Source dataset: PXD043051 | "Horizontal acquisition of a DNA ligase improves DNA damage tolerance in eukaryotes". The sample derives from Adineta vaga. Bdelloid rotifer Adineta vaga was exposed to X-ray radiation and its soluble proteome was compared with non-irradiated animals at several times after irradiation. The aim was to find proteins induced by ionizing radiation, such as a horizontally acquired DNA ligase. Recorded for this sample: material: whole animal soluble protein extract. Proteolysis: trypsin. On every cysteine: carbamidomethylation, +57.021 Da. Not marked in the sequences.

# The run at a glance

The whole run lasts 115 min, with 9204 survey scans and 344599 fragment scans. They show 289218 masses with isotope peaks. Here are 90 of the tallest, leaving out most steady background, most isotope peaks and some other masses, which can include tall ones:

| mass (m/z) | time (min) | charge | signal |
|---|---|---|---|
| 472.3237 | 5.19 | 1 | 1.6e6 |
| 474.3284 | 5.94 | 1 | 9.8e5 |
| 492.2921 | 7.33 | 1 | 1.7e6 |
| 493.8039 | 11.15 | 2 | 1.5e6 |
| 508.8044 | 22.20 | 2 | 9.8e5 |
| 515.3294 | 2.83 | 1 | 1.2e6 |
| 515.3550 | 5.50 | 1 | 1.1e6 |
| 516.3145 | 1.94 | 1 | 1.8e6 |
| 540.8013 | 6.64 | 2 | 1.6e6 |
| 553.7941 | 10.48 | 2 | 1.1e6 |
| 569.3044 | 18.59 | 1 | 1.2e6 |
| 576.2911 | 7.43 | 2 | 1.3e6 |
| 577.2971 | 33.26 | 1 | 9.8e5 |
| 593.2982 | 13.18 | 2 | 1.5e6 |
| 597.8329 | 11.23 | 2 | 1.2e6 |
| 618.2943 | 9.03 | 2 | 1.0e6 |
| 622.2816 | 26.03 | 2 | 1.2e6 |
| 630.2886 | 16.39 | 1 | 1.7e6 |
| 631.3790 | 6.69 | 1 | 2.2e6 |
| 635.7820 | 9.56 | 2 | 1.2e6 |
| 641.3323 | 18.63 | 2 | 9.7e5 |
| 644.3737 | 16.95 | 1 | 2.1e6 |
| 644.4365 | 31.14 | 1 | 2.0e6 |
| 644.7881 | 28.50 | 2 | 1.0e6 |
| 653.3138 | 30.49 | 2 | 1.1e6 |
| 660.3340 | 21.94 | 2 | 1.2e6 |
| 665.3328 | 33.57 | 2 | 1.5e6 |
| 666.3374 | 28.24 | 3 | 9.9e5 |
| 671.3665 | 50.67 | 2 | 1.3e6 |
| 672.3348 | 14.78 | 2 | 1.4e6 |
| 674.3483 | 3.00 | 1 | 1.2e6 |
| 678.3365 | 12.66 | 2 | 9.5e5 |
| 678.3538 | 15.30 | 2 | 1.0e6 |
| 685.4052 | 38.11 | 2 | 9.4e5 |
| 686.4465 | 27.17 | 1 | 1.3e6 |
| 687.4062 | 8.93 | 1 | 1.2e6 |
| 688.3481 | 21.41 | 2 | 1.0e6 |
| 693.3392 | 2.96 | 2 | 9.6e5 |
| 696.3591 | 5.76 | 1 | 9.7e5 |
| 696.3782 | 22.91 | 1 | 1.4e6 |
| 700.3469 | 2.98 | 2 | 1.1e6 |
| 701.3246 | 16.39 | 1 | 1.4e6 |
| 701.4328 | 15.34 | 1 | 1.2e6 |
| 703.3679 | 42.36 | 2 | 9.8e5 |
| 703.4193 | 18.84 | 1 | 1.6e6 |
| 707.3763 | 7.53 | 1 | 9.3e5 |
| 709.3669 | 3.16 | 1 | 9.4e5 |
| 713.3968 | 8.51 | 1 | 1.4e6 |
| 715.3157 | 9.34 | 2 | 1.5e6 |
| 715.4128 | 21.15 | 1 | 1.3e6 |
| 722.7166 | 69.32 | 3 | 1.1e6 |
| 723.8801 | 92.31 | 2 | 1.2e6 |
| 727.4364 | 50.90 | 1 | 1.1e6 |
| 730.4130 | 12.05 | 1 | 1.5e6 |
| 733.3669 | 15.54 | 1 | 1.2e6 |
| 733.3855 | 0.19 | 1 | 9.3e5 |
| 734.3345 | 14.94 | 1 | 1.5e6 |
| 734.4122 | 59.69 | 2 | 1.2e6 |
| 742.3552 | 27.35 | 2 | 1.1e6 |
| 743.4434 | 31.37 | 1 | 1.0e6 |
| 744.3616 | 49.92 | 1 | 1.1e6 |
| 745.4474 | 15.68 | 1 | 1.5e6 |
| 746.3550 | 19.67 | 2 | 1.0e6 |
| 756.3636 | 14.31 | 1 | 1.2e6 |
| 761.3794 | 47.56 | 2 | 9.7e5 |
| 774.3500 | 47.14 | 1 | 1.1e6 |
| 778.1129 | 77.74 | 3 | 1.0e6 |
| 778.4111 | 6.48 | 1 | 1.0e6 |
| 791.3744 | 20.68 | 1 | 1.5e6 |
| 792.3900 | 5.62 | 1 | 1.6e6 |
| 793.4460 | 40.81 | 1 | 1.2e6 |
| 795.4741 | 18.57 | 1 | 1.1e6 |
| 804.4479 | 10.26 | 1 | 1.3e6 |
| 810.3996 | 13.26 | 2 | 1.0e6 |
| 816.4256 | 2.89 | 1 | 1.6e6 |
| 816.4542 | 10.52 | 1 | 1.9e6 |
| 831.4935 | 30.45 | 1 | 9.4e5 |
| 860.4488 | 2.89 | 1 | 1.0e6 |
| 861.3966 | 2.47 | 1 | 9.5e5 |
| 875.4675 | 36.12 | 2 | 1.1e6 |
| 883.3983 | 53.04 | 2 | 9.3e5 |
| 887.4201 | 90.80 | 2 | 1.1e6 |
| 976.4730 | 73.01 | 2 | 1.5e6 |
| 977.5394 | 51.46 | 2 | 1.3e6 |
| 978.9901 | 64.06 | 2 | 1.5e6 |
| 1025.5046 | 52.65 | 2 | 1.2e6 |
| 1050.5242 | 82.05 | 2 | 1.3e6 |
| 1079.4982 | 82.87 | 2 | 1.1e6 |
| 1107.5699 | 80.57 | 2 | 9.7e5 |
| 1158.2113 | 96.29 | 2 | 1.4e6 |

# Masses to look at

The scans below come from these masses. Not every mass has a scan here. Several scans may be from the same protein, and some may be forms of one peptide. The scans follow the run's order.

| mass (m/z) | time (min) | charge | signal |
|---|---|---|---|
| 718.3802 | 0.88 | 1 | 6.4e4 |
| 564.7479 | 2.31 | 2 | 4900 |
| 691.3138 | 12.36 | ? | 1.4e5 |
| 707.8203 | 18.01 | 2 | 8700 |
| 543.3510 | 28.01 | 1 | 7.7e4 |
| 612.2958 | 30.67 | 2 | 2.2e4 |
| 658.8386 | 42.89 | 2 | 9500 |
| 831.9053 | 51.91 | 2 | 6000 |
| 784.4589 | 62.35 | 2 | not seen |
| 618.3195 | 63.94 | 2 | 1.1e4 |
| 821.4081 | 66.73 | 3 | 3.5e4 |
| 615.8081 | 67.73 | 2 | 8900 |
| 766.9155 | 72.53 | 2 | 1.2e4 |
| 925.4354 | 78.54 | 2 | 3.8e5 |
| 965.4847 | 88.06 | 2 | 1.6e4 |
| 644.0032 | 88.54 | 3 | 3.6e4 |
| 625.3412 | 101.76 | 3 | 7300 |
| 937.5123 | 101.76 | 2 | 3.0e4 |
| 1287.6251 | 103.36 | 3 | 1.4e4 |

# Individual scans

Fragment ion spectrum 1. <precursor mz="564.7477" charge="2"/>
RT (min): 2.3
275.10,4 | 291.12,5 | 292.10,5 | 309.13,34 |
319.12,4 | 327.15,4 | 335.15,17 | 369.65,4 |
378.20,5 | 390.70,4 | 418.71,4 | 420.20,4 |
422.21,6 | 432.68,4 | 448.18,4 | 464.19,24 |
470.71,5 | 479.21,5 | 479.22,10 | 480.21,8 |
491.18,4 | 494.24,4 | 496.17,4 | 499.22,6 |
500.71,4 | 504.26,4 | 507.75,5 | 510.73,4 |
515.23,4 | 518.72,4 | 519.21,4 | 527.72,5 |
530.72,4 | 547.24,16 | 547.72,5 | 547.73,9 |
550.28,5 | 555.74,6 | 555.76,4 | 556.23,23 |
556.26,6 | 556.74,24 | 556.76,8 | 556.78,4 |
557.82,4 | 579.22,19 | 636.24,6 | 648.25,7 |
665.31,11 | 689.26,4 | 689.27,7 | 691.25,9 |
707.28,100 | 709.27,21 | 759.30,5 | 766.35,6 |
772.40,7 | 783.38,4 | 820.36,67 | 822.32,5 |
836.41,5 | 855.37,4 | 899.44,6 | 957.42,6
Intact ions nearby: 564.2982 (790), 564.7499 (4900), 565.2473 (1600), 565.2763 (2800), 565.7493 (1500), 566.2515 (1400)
Likeliest peptide: none found

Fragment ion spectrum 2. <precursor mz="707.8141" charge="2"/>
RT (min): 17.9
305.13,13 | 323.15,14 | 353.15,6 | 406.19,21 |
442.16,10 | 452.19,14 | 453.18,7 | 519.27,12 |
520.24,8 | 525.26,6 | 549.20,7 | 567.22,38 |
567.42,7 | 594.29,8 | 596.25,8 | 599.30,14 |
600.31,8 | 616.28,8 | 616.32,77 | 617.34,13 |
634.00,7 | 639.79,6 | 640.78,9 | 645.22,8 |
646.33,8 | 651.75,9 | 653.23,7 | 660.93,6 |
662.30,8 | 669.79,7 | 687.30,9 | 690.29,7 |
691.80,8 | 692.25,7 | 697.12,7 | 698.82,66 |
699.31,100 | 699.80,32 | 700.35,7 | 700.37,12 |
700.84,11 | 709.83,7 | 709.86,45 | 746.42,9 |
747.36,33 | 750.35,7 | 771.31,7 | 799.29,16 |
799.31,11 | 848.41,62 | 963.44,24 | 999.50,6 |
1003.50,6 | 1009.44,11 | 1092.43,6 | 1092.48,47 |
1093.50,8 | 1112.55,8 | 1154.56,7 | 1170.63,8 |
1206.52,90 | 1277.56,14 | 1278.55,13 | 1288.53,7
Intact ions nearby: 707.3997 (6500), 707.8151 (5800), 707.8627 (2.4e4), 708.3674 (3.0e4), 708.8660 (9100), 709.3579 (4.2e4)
Likeliest peptide: HANQ[Deamidated]DSMPVVCR
Est. probability: 80%
Ions assigned:
y7: 848.41
y8 +D: 963.44
y9 +Q[Deamidated]: 1092.48
y10 +N: 1206.52
y11 +A: 1277.56
b3 +HAN: 323.15
b4 +Q[Deamidated]: 452.19
b5 +D: 567.22
b3-H2O: 305.13
parent-H2O^2: 698.82
parent-H2O^2 M+1: 699.31

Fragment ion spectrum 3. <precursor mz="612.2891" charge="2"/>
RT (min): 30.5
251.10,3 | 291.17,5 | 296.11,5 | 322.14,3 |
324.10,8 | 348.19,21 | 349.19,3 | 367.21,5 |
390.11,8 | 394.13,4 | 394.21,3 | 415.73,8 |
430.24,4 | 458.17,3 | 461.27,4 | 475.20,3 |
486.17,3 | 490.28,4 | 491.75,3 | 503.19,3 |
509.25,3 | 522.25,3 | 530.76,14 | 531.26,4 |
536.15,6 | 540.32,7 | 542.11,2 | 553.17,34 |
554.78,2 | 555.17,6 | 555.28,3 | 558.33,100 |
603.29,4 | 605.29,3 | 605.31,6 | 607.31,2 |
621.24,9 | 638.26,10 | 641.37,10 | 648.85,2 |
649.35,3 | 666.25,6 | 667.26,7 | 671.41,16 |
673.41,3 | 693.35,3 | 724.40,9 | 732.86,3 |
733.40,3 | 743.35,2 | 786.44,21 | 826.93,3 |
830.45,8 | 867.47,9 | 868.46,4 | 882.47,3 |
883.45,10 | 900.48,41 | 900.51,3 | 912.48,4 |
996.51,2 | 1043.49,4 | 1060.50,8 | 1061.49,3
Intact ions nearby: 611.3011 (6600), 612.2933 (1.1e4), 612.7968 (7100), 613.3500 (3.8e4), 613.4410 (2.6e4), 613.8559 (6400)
Likeliest peptide: YCNDIPIGSGK
Est. probability: 99%
Ions assigned:
y3 +SGK: 291.17
y4 +G: 348.19
y5 +I: 461.27
y6 +P: 558.33
y7 +I: 671.41
y8 +D: 786.44
y9 +N: 900.48
y10 +C: 1060.50
y10^2: 530.76
b2 +YC: 324.10
b4 +ND: 553.17
b5 +I: 666.25
y6-H2O: 540.32
y9-H2O: 882.47
y9-NH3: 883.45
y10-NH3: 1043.49
y10-NH3^2: 522.25
b4-NH3: 536.15
a2: 296.11
a5: 638.26
parent-H2O^2: 603.29
int. CND: 390.11
int. CNDI: 503.19

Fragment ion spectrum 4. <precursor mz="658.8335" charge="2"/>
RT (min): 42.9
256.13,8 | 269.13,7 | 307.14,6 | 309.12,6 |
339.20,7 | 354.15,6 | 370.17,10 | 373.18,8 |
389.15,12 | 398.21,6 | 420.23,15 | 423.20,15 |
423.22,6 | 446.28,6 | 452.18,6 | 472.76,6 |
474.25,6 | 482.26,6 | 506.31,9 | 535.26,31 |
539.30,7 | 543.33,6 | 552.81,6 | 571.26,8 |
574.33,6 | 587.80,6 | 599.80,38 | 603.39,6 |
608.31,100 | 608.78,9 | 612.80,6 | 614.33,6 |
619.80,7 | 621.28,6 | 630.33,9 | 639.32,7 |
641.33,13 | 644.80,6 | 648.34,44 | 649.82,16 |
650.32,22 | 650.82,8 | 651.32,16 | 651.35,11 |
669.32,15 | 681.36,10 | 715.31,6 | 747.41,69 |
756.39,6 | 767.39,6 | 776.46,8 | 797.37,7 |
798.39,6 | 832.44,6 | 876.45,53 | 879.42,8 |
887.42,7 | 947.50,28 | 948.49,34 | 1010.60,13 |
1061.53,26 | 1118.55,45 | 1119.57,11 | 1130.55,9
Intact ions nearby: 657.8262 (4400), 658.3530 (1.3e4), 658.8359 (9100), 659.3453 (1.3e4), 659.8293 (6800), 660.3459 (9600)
Likeliest peptide: TPGNAEVLDCLK
Est. probability: 99%
Ions assigned:
y3 +CLK: 420.23
y4 +D: 535.26
y5 +L: 648.34
y6 +V: 747.41
y7 +E: 876.45
y8 +A: 947.50
y8^2: 474.25
y9 +N: 1061.53
y10 +G: 1118.55
y11^2 +P: 608.31
b3 +TPG: 256.13
b4 +N: 370.17
b7 +AEV: 669.32
y5-H2O: 630.33
y11-NH3^2: 599.80
b5-H2O: 423.20
b7-H2O: 651.32
b9-H2O: 879.42
a7: 641.33
parent-H2O^2: 649.82
parent-NH3^2: 650.32
int. PGN: 269.13
int. LDC: 389.15

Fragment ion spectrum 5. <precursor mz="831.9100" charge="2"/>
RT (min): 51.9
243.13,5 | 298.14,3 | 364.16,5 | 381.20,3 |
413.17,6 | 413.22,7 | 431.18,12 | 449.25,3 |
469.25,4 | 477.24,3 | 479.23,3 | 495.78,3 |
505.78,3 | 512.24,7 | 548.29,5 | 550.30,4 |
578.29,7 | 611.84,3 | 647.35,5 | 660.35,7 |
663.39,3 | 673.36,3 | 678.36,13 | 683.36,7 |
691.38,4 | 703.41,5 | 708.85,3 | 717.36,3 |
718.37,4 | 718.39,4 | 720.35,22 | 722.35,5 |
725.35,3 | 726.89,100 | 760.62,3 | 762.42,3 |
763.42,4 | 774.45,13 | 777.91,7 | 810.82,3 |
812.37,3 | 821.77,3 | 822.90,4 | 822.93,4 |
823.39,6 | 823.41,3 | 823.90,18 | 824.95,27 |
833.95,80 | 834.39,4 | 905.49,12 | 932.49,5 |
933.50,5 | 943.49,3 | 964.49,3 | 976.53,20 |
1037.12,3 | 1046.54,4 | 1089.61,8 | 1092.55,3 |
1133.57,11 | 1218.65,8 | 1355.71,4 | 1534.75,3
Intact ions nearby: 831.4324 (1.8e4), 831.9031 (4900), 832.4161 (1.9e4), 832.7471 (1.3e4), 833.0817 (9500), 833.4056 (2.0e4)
Likeliest peptide: DDVTVSNVLGSYTHR
Est. probability: 90%
Ions assigned:
y3 +THR: 413.22
y6 +GSY: 720.35
y8 +VL: 932.49
y9 +N: 1046.54
y10 +S: 1133.57
b4: 431.18
b9: 943.49
b4-H2O: 413.17
b5-H2O: 512.24
b8-H2O: 812.37
parent-H2O^2: 822.90
parent-NH3^2: 823.39
y8 M+1: 933.50

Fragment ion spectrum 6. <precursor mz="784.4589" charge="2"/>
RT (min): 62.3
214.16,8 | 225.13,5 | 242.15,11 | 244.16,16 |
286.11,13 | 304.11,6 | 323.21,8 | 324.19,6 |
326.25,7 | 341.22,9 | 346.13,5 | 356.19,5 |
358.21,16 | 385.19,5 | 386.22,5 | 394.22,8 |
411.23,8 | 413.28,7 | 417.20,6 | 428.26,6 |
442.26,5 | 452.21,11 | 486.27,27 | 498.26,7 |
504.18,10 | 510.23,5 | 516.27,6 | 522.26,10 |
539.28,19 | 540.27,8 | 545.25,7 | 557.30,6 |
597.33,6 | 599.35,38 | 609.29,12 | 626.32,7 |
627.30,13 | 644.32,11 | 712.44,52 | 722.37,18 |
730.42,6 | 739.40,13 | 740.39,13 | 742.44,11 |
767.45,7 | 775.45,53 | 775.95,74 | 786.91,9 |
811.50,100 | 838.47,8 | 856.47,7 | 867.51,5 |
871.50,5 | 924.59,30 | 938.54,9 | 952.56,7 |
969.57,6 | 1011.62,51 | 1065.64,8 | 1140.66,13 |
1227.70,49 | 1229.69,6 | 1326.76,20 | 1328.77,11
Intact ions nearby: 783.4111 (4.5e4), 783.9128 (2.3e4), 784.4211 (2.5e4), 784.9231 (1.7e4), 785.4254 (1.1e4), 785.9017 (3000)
Likeliest peptide: QIVSESIVLLQNPK
Est. probability: 99%
Ions assigned:
y2 +PK: 244.16
y3 +N: 358.21
y4 +Q: 486.27
y5 +L: 599.35
y6 +L: 712.44
y7 +V: 811.50
y8 +I: 924.59
y9 +S: 1011.62
y10 +E: 1140.66
y11 +S: 1227.70
y12 +V: 1326.76
b2 +QI: 242.15
b3 +V: 341.22
b4 +S: 428.26
b5 +E: 557.30
b6 +S: 644.32
b8 +IV: 856.47
b9 +L: 969.57
b2-NH3: 225.13
b3-H2O: 323.21
b3-NH3: 324.19
b4-NH3: 411.23
b5-H2O: 539.28
b5-NH3: 540.27
b6-H2O: 626.32
b6-NH3: 627.30
b7-H2O: 739.40
b7-NH3: 740.39
b8-H2O: 838.47
a2: 214.16
parent-H2O^2: 775.45
parent-NH3^2: 775.95
int. SES-H2O: 286.11
int. SES: 304.11
int. IVL: 326.25
int. LQN: 356.19
int. SIVL: 413.28
int. SESI: 417.20

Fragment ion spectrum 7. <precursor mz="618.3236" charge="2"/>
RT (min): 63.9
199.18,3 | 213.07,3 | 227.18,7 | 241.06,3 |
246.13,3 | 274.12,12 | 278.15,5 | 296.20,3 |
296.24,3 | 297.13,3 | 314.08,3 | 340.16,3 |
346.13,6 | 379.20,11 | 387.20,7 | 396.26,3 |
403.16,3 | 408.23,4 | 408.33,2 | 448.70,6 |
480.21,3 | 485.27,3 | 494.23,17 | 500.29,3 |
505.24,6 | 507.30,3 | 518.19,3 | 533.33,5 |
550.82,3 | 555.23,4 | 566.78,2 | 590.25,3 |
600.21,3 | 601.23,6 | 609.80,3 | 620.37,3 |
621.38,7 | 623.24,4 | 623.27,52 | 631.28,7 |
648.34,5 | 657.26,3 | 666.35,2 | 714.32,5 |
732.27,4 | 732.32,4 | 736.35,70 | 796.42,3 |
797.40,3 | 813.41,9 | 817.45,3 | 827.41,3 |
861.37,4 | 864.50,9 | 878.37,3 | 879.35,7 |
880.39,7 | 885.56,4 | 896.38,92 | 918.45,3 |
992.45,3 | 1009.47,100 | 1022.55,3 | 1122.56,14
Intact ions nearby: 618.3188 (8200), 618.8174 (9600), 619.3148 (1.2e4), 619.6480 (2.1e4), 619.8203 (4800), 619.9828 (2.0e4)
Likeliest peptide: LLLCLEDTMK
Est. probability: 99%
Ions assigned:
y2 +MK: 278.15
y3 +T: 379.20
y4 +D: 494.23
y5 +E: 623.27
y6 +L: 736.35
y7 +C: 896.38
y7^2: 448.70
y8 +L: 1009.47
y8^2: 505.24
y9 +L: 1122.56
b2 +LL: 227.18
b4 +LC: 500.29
y7-H2O: 878.37
y7-NH3: 879.35
y8-NH3: 992.45
a2: 199.18
parent-NH3^2: 609.80
int. LC-CO: 246.13
int. LC: 274.12
int. LLC: 387.20
int. CLE: 403.16
int. CLED: 518.19

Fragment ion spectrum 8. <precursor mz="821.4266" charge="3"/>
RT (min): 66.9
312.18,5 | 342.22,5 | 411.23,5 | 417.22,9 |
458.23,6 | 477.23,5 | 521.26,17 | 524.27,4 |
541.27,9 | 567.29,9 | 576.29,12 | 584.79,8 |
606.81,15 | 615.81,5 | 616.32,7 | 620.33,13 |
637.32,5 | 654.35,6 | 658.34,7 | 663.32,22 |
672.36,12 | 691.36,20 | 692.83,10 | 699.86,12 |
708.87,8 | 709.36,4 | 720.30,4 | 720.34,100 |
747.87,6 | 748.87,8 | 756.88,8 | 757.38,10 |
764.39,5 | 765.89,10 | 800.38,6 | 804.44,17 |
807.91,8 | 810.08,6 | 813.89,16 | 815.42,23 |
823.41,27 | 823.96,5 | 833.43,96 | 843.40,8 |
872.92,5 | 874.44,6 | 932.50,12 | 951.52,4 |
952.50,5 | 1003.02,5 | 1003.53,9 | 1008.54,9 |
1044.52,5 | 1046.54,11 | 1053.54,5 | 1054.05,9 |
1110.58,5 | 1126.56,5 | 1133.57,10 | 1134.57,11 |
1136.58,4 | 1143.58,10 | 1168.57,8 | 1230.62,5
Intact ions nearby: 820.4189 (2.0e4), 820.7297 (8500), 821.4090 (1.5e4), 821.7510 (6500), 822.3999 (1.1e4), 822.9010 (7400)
Relative to scan 5, this peptide measures about 799.45 Da heavier. Shared peaks include scan 5's y6, y8, y9 and y10. Moved by the same mass: scan 5's b4 to 1230.62 (b11 here).
Likeliest peptide: QELSTLKDDVTVSNVLGSYTHR
Est. probability: 99%
Ions assigned:
y2 +HR: 312.18
y4 +YT: 576.29
y5 +S: 663.32
y6 +G: 720.34
y7 +L: 833.43
y7^2: 417.22
y8 +V: 932.50
y9 +N: 1046.54
y10 +S: 1133.57
y10^2: 567.29
y17^2: 952.50
y18^2 +T: 1003.02
b4: 458.23
b6 +TL: 672.36
b11: 1230.62
b11^2: 615.81
b13^2 +VS: 708.87
b14^2 +N: 765.89
b15^2 +V: 815.42
y12-H2O^2: 658.34
b5-H2O: 541.27
b6-H2O: 654.35
b11-H2O^2: 606.81
b13-H2O^2: 699.86
b14-H2O^2: 756.88
b11^2 M+1: 616.32
b14-H2O^2 M+1: 757.38
y18^2 M+1: 1003.53
y10 M+1: 1134.57

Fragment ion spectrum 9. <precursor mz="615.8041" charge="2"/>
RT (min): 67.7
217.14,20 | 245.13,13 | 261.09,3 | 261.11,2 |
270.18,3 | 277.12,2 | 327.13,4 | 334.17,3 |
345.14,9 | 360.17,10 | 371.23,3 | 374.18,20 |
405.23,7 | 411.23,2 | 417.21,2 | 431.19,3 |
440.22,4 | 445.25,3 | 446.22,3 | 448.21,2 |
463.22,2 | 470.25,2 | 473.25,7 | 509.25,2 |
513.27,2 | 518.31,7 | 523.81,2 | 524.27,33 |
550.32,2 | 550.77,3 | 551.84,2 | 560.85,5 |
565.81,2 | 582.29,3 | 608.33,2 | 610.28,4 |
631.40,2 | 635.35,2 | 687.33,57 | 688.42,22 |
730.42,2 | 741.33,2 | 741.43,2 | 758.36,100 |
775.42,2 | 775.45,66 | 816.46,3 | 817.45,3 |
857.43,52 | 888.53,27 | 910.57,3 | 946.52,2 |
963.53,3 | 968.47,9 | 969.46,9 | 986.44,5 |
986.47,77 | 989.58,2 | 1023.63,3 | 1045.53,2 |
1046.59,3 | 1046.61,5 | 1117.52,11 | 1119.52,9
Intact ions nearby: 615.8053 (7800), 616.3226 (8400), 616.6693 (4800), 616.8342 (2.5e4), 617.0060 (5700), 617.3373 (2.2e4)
Likeliest peptide: LMEVAYFMAR
Est. probability: 99%
Ions assigned:
y4: 524.27
y5 +Y: 687.33
y6 +A: 758.36
y7 +V: 857.43
y8 +E: 986.47
y9 +M: 1117.52
b2 +LM: 245.13
b3 +E: 374.18
b4 +V: 473.25
y3-NH3: 360.17
y6-NH3: 741.33
y8-H2O: 968.47
y8-NH3: 969.46
a2: 217.14
a4: 445.25
int. ME: 261.09
int. EVAY: 463.22

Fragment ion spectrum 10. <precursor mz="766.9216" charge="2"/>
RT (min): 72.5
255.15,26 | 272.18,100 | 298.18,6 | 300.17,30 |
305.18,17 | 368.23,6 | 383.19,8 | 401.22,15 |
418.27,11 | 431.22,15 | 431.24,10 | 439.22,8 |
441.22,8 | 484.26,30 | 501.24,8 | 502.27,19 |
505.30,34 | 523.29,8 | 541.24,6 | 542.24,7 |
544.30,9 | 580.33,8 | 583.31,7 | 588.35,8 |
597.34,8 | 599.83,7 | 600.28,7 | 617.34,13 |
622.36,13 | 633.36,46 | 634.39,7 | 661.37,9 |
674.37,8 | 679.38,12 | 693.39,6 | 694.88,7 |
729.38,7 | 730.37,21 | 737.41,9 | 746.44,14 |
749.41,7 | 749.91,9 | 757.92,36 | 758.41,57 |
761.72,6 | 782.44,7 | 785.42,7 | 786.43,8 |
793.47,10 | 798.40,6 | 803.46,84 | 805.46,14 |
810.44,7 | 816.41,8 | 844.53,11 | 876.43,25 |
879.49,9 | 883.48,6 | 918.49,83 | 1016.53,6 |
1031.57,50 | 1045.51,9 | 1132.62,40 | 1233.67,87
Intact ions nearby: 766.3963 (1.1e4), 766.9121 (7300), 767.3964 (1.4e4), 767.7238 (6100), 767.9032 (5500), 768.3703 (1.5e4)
Likeliest peptide: WITTLDGIQSIASK
Est. probability: 99%
Ions assigned:
y3 +ASK: 305.18
y4 +I: 418.27
y5 +S: 505.30
y6 +Q: 633.36
y7 +I: 746.44
y8 +G: 803.46
y9 +D: 918.49
y10 +L: 1031.57
y11 +T: 1132.62
y12 +T: 1233.67
y12^2: 617.34
b2 +WI: 300.17
b3 +T: 401.22
b4 +T: 502.27
b6 +LD: 730.37
y8-NH3: 786.43
b4-H2O: 484.26
b5-H2O: 597.34
a2: 272.18
parent-H2O^2: 757.92
parent-NH3^2: 758.41
int. TTLD: 431.22

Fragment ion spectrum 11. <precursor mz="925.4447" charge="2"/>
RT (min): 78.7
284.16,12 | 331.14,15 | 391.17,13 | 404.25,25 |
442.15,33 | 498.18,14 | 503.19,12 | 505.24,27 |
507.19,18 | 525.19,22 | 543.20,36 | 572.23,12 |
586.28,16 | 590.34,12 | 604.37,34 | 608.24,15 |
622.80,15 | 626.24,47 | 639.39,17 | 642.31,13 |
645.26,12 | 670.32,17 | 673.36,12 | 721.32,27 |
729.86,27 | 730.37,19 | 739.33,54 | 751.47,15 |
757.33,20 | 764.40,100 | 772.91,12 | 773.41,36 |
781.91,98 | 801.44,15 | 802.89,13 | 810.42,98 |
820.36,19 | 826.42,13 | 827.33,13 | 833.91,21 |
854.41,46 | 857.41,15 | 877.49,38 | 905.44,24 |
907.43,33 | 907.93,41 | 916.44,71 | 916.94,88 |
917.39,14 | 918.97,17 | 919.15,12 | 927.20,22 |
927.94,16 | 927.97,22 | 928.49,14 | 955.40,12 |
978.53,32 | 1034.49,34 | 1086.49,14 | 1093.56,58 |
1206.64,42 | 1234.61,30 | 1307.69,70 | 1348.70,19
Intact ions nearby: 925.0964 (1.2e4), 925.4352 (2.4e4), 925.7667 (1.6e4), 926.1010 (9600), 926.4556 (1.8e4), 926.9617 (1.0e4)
Likeliest peptide: not identified

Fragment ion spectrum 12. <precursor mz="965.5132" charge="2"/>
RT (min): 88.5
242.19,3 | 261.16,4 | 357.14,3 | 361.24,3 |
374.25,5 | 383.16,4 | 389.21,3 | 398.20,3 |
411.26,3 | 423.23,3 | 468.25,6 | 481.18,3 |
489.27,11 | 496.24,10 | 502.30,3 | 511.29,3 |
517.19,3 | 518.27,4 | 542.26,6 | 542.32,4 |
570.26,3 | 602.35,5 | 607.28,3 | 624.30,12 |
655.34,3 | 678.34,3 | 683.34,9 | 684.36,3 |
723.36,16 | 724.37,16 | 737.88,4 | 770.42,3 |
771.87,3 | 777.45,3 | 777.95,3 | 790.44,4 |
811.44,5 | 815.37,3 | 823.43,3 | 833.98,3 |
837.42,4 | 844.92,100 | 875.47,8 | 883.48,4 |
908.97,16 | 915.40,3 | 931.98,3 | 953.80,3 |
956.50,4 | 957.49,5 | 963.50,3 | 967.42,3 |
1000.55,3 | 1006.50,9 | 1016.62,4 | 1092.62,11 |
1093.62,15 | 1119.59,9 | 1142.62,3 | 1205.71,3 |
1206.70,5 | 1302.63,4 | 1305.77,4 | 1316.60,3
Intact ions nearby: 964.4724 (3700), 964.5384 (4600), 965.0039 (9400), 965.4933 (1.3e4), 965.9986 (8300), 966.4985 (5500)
Likeliest peptide: IKPGDSNVIMCLLDNLK
Est. probability: 99%
Ions assigned:
y3 +NLK: 374.25
y4 +D: 489.27
y5 +L: 602.35
y7 +CL: 875.47
y8 +M: 1006.50
y9 +I: 1119.59
y15^2: 844.92
y16^2 +K: 908.97
b2 +IK: 242.19
b5 +PGD: 511.29
b8 +SNV: 811.44
parent-H2O^2: 956.50
int. KPGD: 398.20
int. PGDSNV: 570.26

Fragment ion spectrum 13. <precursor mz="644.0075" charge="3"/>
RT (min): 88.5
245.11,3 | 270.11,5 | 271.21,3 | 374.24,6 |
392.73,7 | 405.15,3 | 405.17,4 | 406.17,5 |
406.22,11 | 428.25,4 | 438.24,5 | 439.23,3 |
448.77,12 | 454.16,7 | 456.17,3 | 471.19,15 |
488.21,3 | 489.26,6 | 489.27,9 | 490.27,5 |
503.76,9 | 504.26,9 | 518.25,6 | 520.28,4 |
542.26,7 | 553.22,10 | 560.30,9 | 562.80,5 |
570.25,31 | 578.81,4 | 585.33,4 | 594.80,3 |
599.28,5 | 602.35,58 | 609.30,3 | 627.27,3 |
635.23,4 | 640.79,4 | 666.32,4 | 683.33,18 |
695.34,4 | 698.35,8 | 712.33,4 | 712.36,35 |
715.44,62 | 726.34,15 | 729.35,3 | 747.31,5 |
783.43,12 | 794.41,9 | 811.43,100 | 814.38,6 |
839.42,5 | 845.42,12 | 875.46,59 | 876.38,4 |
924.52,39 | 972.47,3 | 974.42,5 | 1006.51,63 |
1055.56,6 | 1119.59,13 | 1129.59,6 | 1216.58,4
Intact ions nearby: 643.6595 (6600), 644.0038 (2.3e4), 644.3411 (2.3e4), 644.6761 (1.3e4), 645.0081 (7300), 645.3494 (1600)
Same neutral mass as scan 12, at another charge and at about the same time. The peaks in common include that scan's b8, y3, y4, y5, y7, y8 and y9.
Likeliest peptide: IKPGDSNVIMCLLDNLK
Est. probability: 99%
Ions assigned:
y3 +NLK: 374.24
y4 +D: 489.27
y5 +L: 602.35
y6 +L: 715.44
y7 +C: 875.46
y7^2: 438.24
y8 +M: 1006.51
y8^2: 503.76
y9 +I: 1119.59
y9^2: 560.30
b7: 712.36
b8 +V: 811.43
b8^2: 406.22
b9 +I: 924.52
b10 +M: 1055.56
y5-NH3: 585.33
b7-NH3: 695.34
b8-NH3: 794.41
a8: 783.43
int. PGD: 270.11
int. IMC: 405.17
int. PGDSN: 471.19
int. IMCL: 518.25
int. PGDSNV: 570.25
y8^2 M+1: 504.26

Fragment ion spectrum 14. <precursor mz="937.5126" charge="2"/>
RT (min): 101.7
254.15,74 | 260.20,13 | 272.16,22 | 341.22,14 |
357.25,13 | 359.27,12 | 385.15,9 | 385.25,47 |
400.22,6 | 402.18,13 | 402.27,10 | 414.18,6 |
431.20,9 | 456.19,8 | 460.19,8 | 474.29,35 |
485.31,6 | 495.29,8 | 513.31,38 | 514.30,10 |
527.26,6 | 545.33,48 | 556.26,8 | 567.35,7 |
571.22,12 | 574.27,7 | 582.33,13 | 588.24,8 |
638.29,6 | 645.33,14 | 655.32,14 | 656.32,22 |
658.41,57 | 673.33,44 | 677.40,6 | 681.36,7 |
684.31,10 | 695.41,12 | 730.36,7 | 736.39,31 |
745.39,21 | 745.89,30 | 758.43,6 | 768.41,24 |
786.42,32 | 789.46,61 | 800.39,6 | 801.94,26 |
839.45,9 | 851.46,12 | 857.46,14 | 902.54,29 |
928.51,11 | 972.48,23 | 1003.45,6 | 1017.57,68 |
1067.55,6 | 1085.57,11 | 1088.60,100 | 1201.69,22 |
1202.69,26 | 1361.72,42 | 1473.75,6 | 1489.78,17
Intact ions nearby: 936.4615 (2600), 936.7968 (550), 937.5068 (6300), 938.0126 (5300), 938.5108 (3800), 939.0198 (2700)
Likeliest peptide: ATVIQCLADLMLADVLK
Est. probability: 99%
Ions assigned:
y2 +LK: 260.20
y3 +V: 359.27
y4 +D: 474.29
y5 +A: 545.33
y6 +L: 658.41
y7 +M: 789.46
y8 +L: 902.54
y9 +D: 1017.57
y10 +A: 1088.60
y11 +L: 1201.69
y12 +C: 1361.72
y12^2: 681.36
y13 +Q: 1489.78
y13^2: 745.39
y14^2 +I: 801.94
y15^2 +V: 851.46
b3 +ATV: 272.16
b4 +I: 385.25
b5 +Q: 513.31
b6 +C: 673.33
b7 +L: 786.42
b8 +A: 857.46
b9 +D: 972.48
b10 +L: 1085.57
y13-H2O^2: 736.39
b3-H2O: 254.15
b5-H2O: 495.29
b6-H2O: 655.32
b6-NH3: 656.32
b7-H2O: 768.41
b8-H2O: 839.45
b10-H2O: 1067.55
a4: 357.25
a5: 485.31
a7: 758.43
parent-H2O^2: 928.51
int. VIQ: 341.22
int. IQC: 402.18
int. ADLM: 431.20
int. CLAD: 460.19
y13^2 M+1: 745.89
y11 M+1: 1202.69

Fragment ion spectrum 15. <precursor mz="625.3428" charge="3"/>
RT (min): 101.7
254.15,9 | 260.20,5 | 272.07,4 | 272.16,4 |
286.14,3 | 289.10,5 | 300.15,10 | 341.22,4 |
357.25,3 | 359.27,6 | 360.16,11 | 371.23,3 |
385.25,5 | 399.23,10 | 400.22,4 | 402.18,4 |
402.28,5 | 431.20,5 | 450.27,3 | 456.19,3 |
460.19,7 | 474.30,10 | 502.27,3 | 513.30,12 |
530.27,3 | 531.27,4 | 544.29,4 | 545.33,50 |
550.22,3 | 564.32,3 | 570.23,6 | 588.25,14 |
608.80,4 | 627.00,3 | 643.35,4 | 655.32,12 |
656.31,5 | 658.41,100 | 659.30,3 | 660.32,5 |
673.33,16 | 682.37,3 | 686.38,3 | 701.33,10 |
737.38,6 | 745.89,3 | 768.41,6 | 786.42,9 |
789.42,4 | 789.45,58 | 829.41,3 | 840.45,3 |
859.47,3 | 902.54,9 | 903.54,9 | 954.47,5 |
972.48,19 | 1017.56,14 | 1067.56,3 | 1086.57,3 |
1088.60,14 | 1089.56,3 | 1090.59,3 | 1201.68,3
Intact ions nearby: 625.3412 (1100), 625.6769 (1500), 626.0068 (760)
The same neutral mass as scan 14, at another charge and at about the same time. The peaks in common include that scan's y4, y5, y6, y7, y8, y9, y10 and y11.
Likeliest peptide: ATVIQCLADLMLADVLK
Est. probability: 99%
Ions assigned:
y2 +LK: 260.20
y3 +V: 359.27
y4 +D: 474.30
y5 +A: 545.33
y6 +L: 658.41
y7 +M: 789.45
y8 +L: 902.54
y9 +D: 1017.56
y10 +A: 1088.60
y11 +L: 1201.68
b3 +ATV: 272.16
b4 +I: 385.25
b5 +Q: 513.30
b6 +C: 673.33
b7 +L: 786.42
b9 +AD: 972.48
b3-H2O: 254.15
b6-H2O: 655.32
b6-NH3: 656.31
b7-H2O: 768.41
b9-H2O: 954.47
b10-H2O: 1067.56
int. ADV: 286.14
int. QC: 289.10
int. LAD: 300.15
int. VIQ: 341.22
int. DLM: 360.16
int. LADV: 399.23
int. IQC: 402.18
int. ADLM: 431.20
int. CLAD: 460.19
y8 M+1: 903.54

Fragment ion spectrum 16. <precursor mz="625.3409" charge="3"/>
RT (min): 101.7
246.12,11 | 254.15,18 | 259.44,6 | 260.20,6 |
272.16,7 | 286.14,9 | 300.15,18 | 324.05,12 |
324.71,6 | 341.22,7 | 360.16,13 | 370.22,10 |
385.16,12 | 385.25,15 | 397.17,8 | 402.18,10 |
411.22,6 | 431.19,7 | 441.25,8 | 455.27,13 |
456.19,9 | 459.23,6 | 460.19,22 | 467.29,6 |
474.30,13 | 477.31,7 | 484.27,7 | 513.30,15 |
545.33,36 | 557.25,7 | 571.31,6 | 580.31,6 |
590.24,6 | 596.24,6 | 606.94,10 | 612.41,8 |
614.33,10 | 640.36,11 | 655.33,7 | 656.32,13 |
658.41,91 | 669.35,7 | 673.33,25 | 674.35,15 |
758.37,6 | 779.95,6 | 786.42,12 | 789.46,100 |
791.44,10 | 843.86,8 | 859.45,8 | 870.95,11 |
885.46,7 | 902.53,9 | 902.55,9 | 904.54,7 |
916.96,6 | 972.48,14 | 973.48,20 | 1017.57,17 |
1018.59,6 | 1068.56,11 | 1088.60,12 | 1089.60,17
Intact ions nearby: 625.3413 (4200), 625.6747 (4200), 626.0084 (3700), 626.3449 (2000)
Same precursor as scan 15 and at about the same time. Recurring here: that scan's y2, y4, y5, y6, y7, y8, y9 and y10.
Likeliest peptide: ATVIQCLADLMLADVLK
Est. probability: 99%
Ions assigned:
y2 +LK: 260.20
y4 +DV: 474.30
y5 +A: 545.33
y6 +L: 658.41
y7 +M: 789.46
y8 +L: 902.55
y9 +D: 1017.57
y10 +A: 1088.60
b3 +ATV: 272.16
b4 +I: 385.25
b5 +Q: 513.30
b6 +C: 673.33
b7 +L: 786.42
b9 +AD: 972.48
b3-H2O: 254.15
b6-H2O: 655.33
b6-NH3: 656.32
int. ADV: 286.14
int. LAD: 300.15
int. VIQ: 341.22
int. DLM: 360.16
int. IQC: 402.18
int. CLAD: 460.19

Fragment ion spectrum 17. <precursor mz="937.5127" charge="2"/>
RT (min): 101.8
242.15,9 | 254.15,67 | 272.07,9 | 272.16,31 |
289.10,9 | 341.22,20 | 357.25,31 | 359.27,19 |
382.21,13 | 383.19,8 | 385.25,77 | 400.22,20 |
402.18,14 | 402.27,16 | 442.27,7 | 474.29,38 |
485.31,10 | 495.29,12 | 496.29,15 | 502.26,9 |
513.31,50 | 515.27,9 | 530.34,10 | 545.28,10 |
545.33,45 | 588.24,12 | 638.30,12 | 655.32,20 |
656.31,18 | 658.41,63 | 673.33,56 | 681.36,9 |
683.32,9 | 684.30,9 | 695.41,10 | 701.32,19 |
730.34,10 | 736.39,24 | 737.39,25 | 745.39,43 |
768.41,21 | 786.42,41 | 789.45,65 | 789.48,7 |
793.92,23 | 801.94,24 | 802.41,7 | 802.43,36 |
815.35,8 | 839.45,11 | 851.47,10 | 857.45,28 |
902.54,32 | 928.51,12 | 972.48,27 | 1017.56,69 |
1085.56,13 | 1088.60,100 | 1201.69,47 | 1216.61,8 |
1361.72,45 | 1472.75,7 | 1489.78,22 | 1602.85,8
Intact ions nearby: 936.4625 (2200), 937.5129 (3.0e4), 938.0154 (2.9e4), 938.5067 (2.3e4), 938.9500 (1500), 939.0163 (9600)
Same precursor as scan 14 and at about the same time. Shared peaks include that scan's y9, y10, y11, y12, y12^2, y13, y13^2 and y15^2.
Likeliest peptide: ATVIQCLADLMLADVLK
Est. probability: 99%
Ions assigned:
y3 +VLK: 359.27
y4 +D: 474.29
y5 +A: 545.33
y6 +L: 658.41
y7 +M: 789.45
y8 +L: 902.54
y9 +D: 1017.56
y10 +A: 1088.60
y11 +L: 1201.69
y12 +C: 1361.72
y12^2: 681.36
y13 +Q: 1489.78
y13^2: 745.39
y14 +I: 1602.85
y15^2 +V: 851.47
b3 +ATV: 272.16
b4 +I: 385.25
b5 +Q: 513.31
b6 +C: 673.33
b7 +L: 786.42
b8 +A: 857.45
b9 +D: 972.48
b10 +L: 1085.56
b11 +M: 1216.61
y13-NH3: 1472.75
y13-H2O^2: 736.39
b3-H2O: 254.15
b5-H2O: 495.29
b6-H2O: 655.32
b6-NH3: 656.31
b7-H2O: 768.41
b8-H2O: 839.45
a4: 357.25
a5: 485.31
parent-H2O^2: 928.51
int. IQ: 242.15
int. QC: 289.10
int. VIQ: 341.22
int. IQC: 402.18
int. TVIQ: 442.27
int. IQCL: 515.27

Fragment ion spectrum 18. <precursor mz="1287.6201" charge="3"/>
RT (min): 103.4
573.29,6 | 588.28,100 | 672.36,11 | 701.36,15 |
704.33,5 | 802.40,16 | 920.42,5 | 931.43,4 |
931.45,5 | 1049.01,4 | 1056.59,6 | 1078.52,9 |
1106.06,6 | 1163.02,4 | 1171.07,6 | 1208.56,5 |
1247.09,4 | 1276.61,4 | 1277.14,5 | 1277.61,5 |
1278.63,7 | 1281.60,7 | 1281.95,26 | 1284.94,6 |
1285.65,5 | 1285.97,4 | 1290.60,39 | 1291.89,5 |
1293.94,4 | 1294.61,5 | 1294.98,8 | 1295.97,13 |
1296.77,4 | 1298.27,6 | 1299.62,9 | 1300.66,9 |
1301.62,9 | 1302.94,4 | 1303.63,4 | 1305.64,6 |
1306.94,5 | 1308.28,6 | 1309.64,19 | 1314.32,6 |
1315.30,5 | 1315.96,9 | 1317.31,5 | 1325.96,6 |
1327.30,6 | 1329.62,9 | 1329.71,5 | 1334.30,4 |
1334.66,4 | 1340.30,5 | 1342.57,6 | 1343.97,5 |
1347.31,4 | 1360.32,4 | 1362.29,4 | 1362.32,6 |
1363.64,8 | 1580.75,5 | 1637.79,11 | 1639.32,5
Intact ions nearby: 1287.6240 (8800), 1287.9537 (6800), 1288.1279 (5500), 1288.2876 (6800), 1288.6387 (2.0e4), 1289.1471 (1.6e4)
Likeliest peptide: SDKEIVGTLLGFDDYVNMVLEDVTEFETLPDGGSR
Est. probability: 90%
Ions assigned:
y6: 588.28
y7 +L: 701.36
y8 +T: 802.40
y9 +E: 931.45
y10 +F: 1078.52
b5: 573.29
b6 +V: 672.36
b10: 1056.59
b19^2: 1049.01
b23^2: 1277.14
b28^2: 1580.75
y12-H2O: 1290.60
parent-H2O^3: 1281.60
parent-NH3^3: 1281.95

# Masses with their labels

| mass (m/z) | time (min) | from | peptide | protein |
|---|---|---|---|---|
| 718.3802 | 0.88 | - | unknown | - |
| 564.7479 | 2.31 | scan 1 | unknown | - |
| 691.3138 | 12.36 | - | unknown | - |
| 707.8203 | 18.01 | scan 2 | HANQ[Deamidated]DSMPVVCR (uncertain) | Golgi apparatus protein 1 (A0A813MDM3), if the peptide is right |
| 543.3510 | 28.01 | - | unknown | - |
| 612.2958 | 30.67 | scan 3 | YCNDIPIGSGK | Golgi apparatus protein 1 (A0A813MDM3) |
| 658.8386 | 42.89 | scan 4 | TPGNAEVLDCLK | Golgi apparatus protein 1 (A0A813MDM3) |
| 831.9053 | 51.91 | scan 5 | DDVTVSNVLGSYTHR | Phytanoyl-CoA dioxygenase (A0A819ANH1) |
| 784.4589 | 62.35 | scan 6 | QIVSESIVLLQNPK | Beta-glucosidase (A0A813W7W1) |
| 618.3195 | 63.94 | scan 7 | LLLCLEDTMK | Golgi apparatus protein 1 (A0A813MDM3) |
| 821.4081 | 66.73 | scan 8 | QELSTLKDDVTVSNVLGSYTHR | Phytanoyl-CoA dioxygenase (A0A819ANH1) |
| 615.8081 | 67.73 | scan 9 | LMEVAYFMAR | Golgi apparatus protein 1 (A0A813MDM3) |
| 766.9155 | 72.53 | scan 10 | WITTLDGIQSIASK | Beta-glucosidase (A0A813W7W1) |
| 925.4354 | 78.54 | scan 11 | unknown | - |
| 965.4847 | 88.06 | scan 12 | IKPGDSNVIMCLLDNLK | Golgi apparatus protein 1 (A0A813MDM3) |
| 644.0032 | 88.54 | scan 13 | IKPGDSNVIMCLLDNLK | Golgi apparatus protein 1 (A0A813MDM3) |
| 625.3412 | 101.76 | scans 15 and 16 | ATVIQCLADLMLADVLK | Golgi apparatus protein 1 (A0A813MDM3) |
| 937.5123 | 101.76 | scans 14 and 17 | ATVIQCLADLMLADVLK | Golgi apparatus protein 1 (A0A813MDM3) |
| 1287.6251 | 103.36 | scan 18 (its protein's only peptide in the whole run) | SDKEIVGTLLGFDDYVNMVLEDVTEFETLPDGGSR | LSM5 (rests on one peptide) |

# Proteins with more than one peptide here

- Scans 3, 4, 7, 9, 12, 13, 14, 15, 16 and 17: 6 peptides of Golgi apparatus protein 1 (EDS130_LOCUS114, A0A813MDM3, Adineta ricciae). These scans cover residues 390-399, 516-532, 544-553, 768-784, 830-841 and 1115-1125 of its 1208 residues. Scan 2 may belong here too.
- Scans 5 and 8: 2 peptides of Phytanoyl-CoA dioxygenase (IZO911_LOCUS28264, A0A819ANH1, Adineta steineri). These scans cover residues 149-170 of its 308 residues.
- Scans 6 and 10: 2 peptides of Beta-glucosidase (BJG266_LOCUS7850, A0A813W7W1, Adineta steineri). These scans cover residues 409-422 and 459-472 of its 762 residues.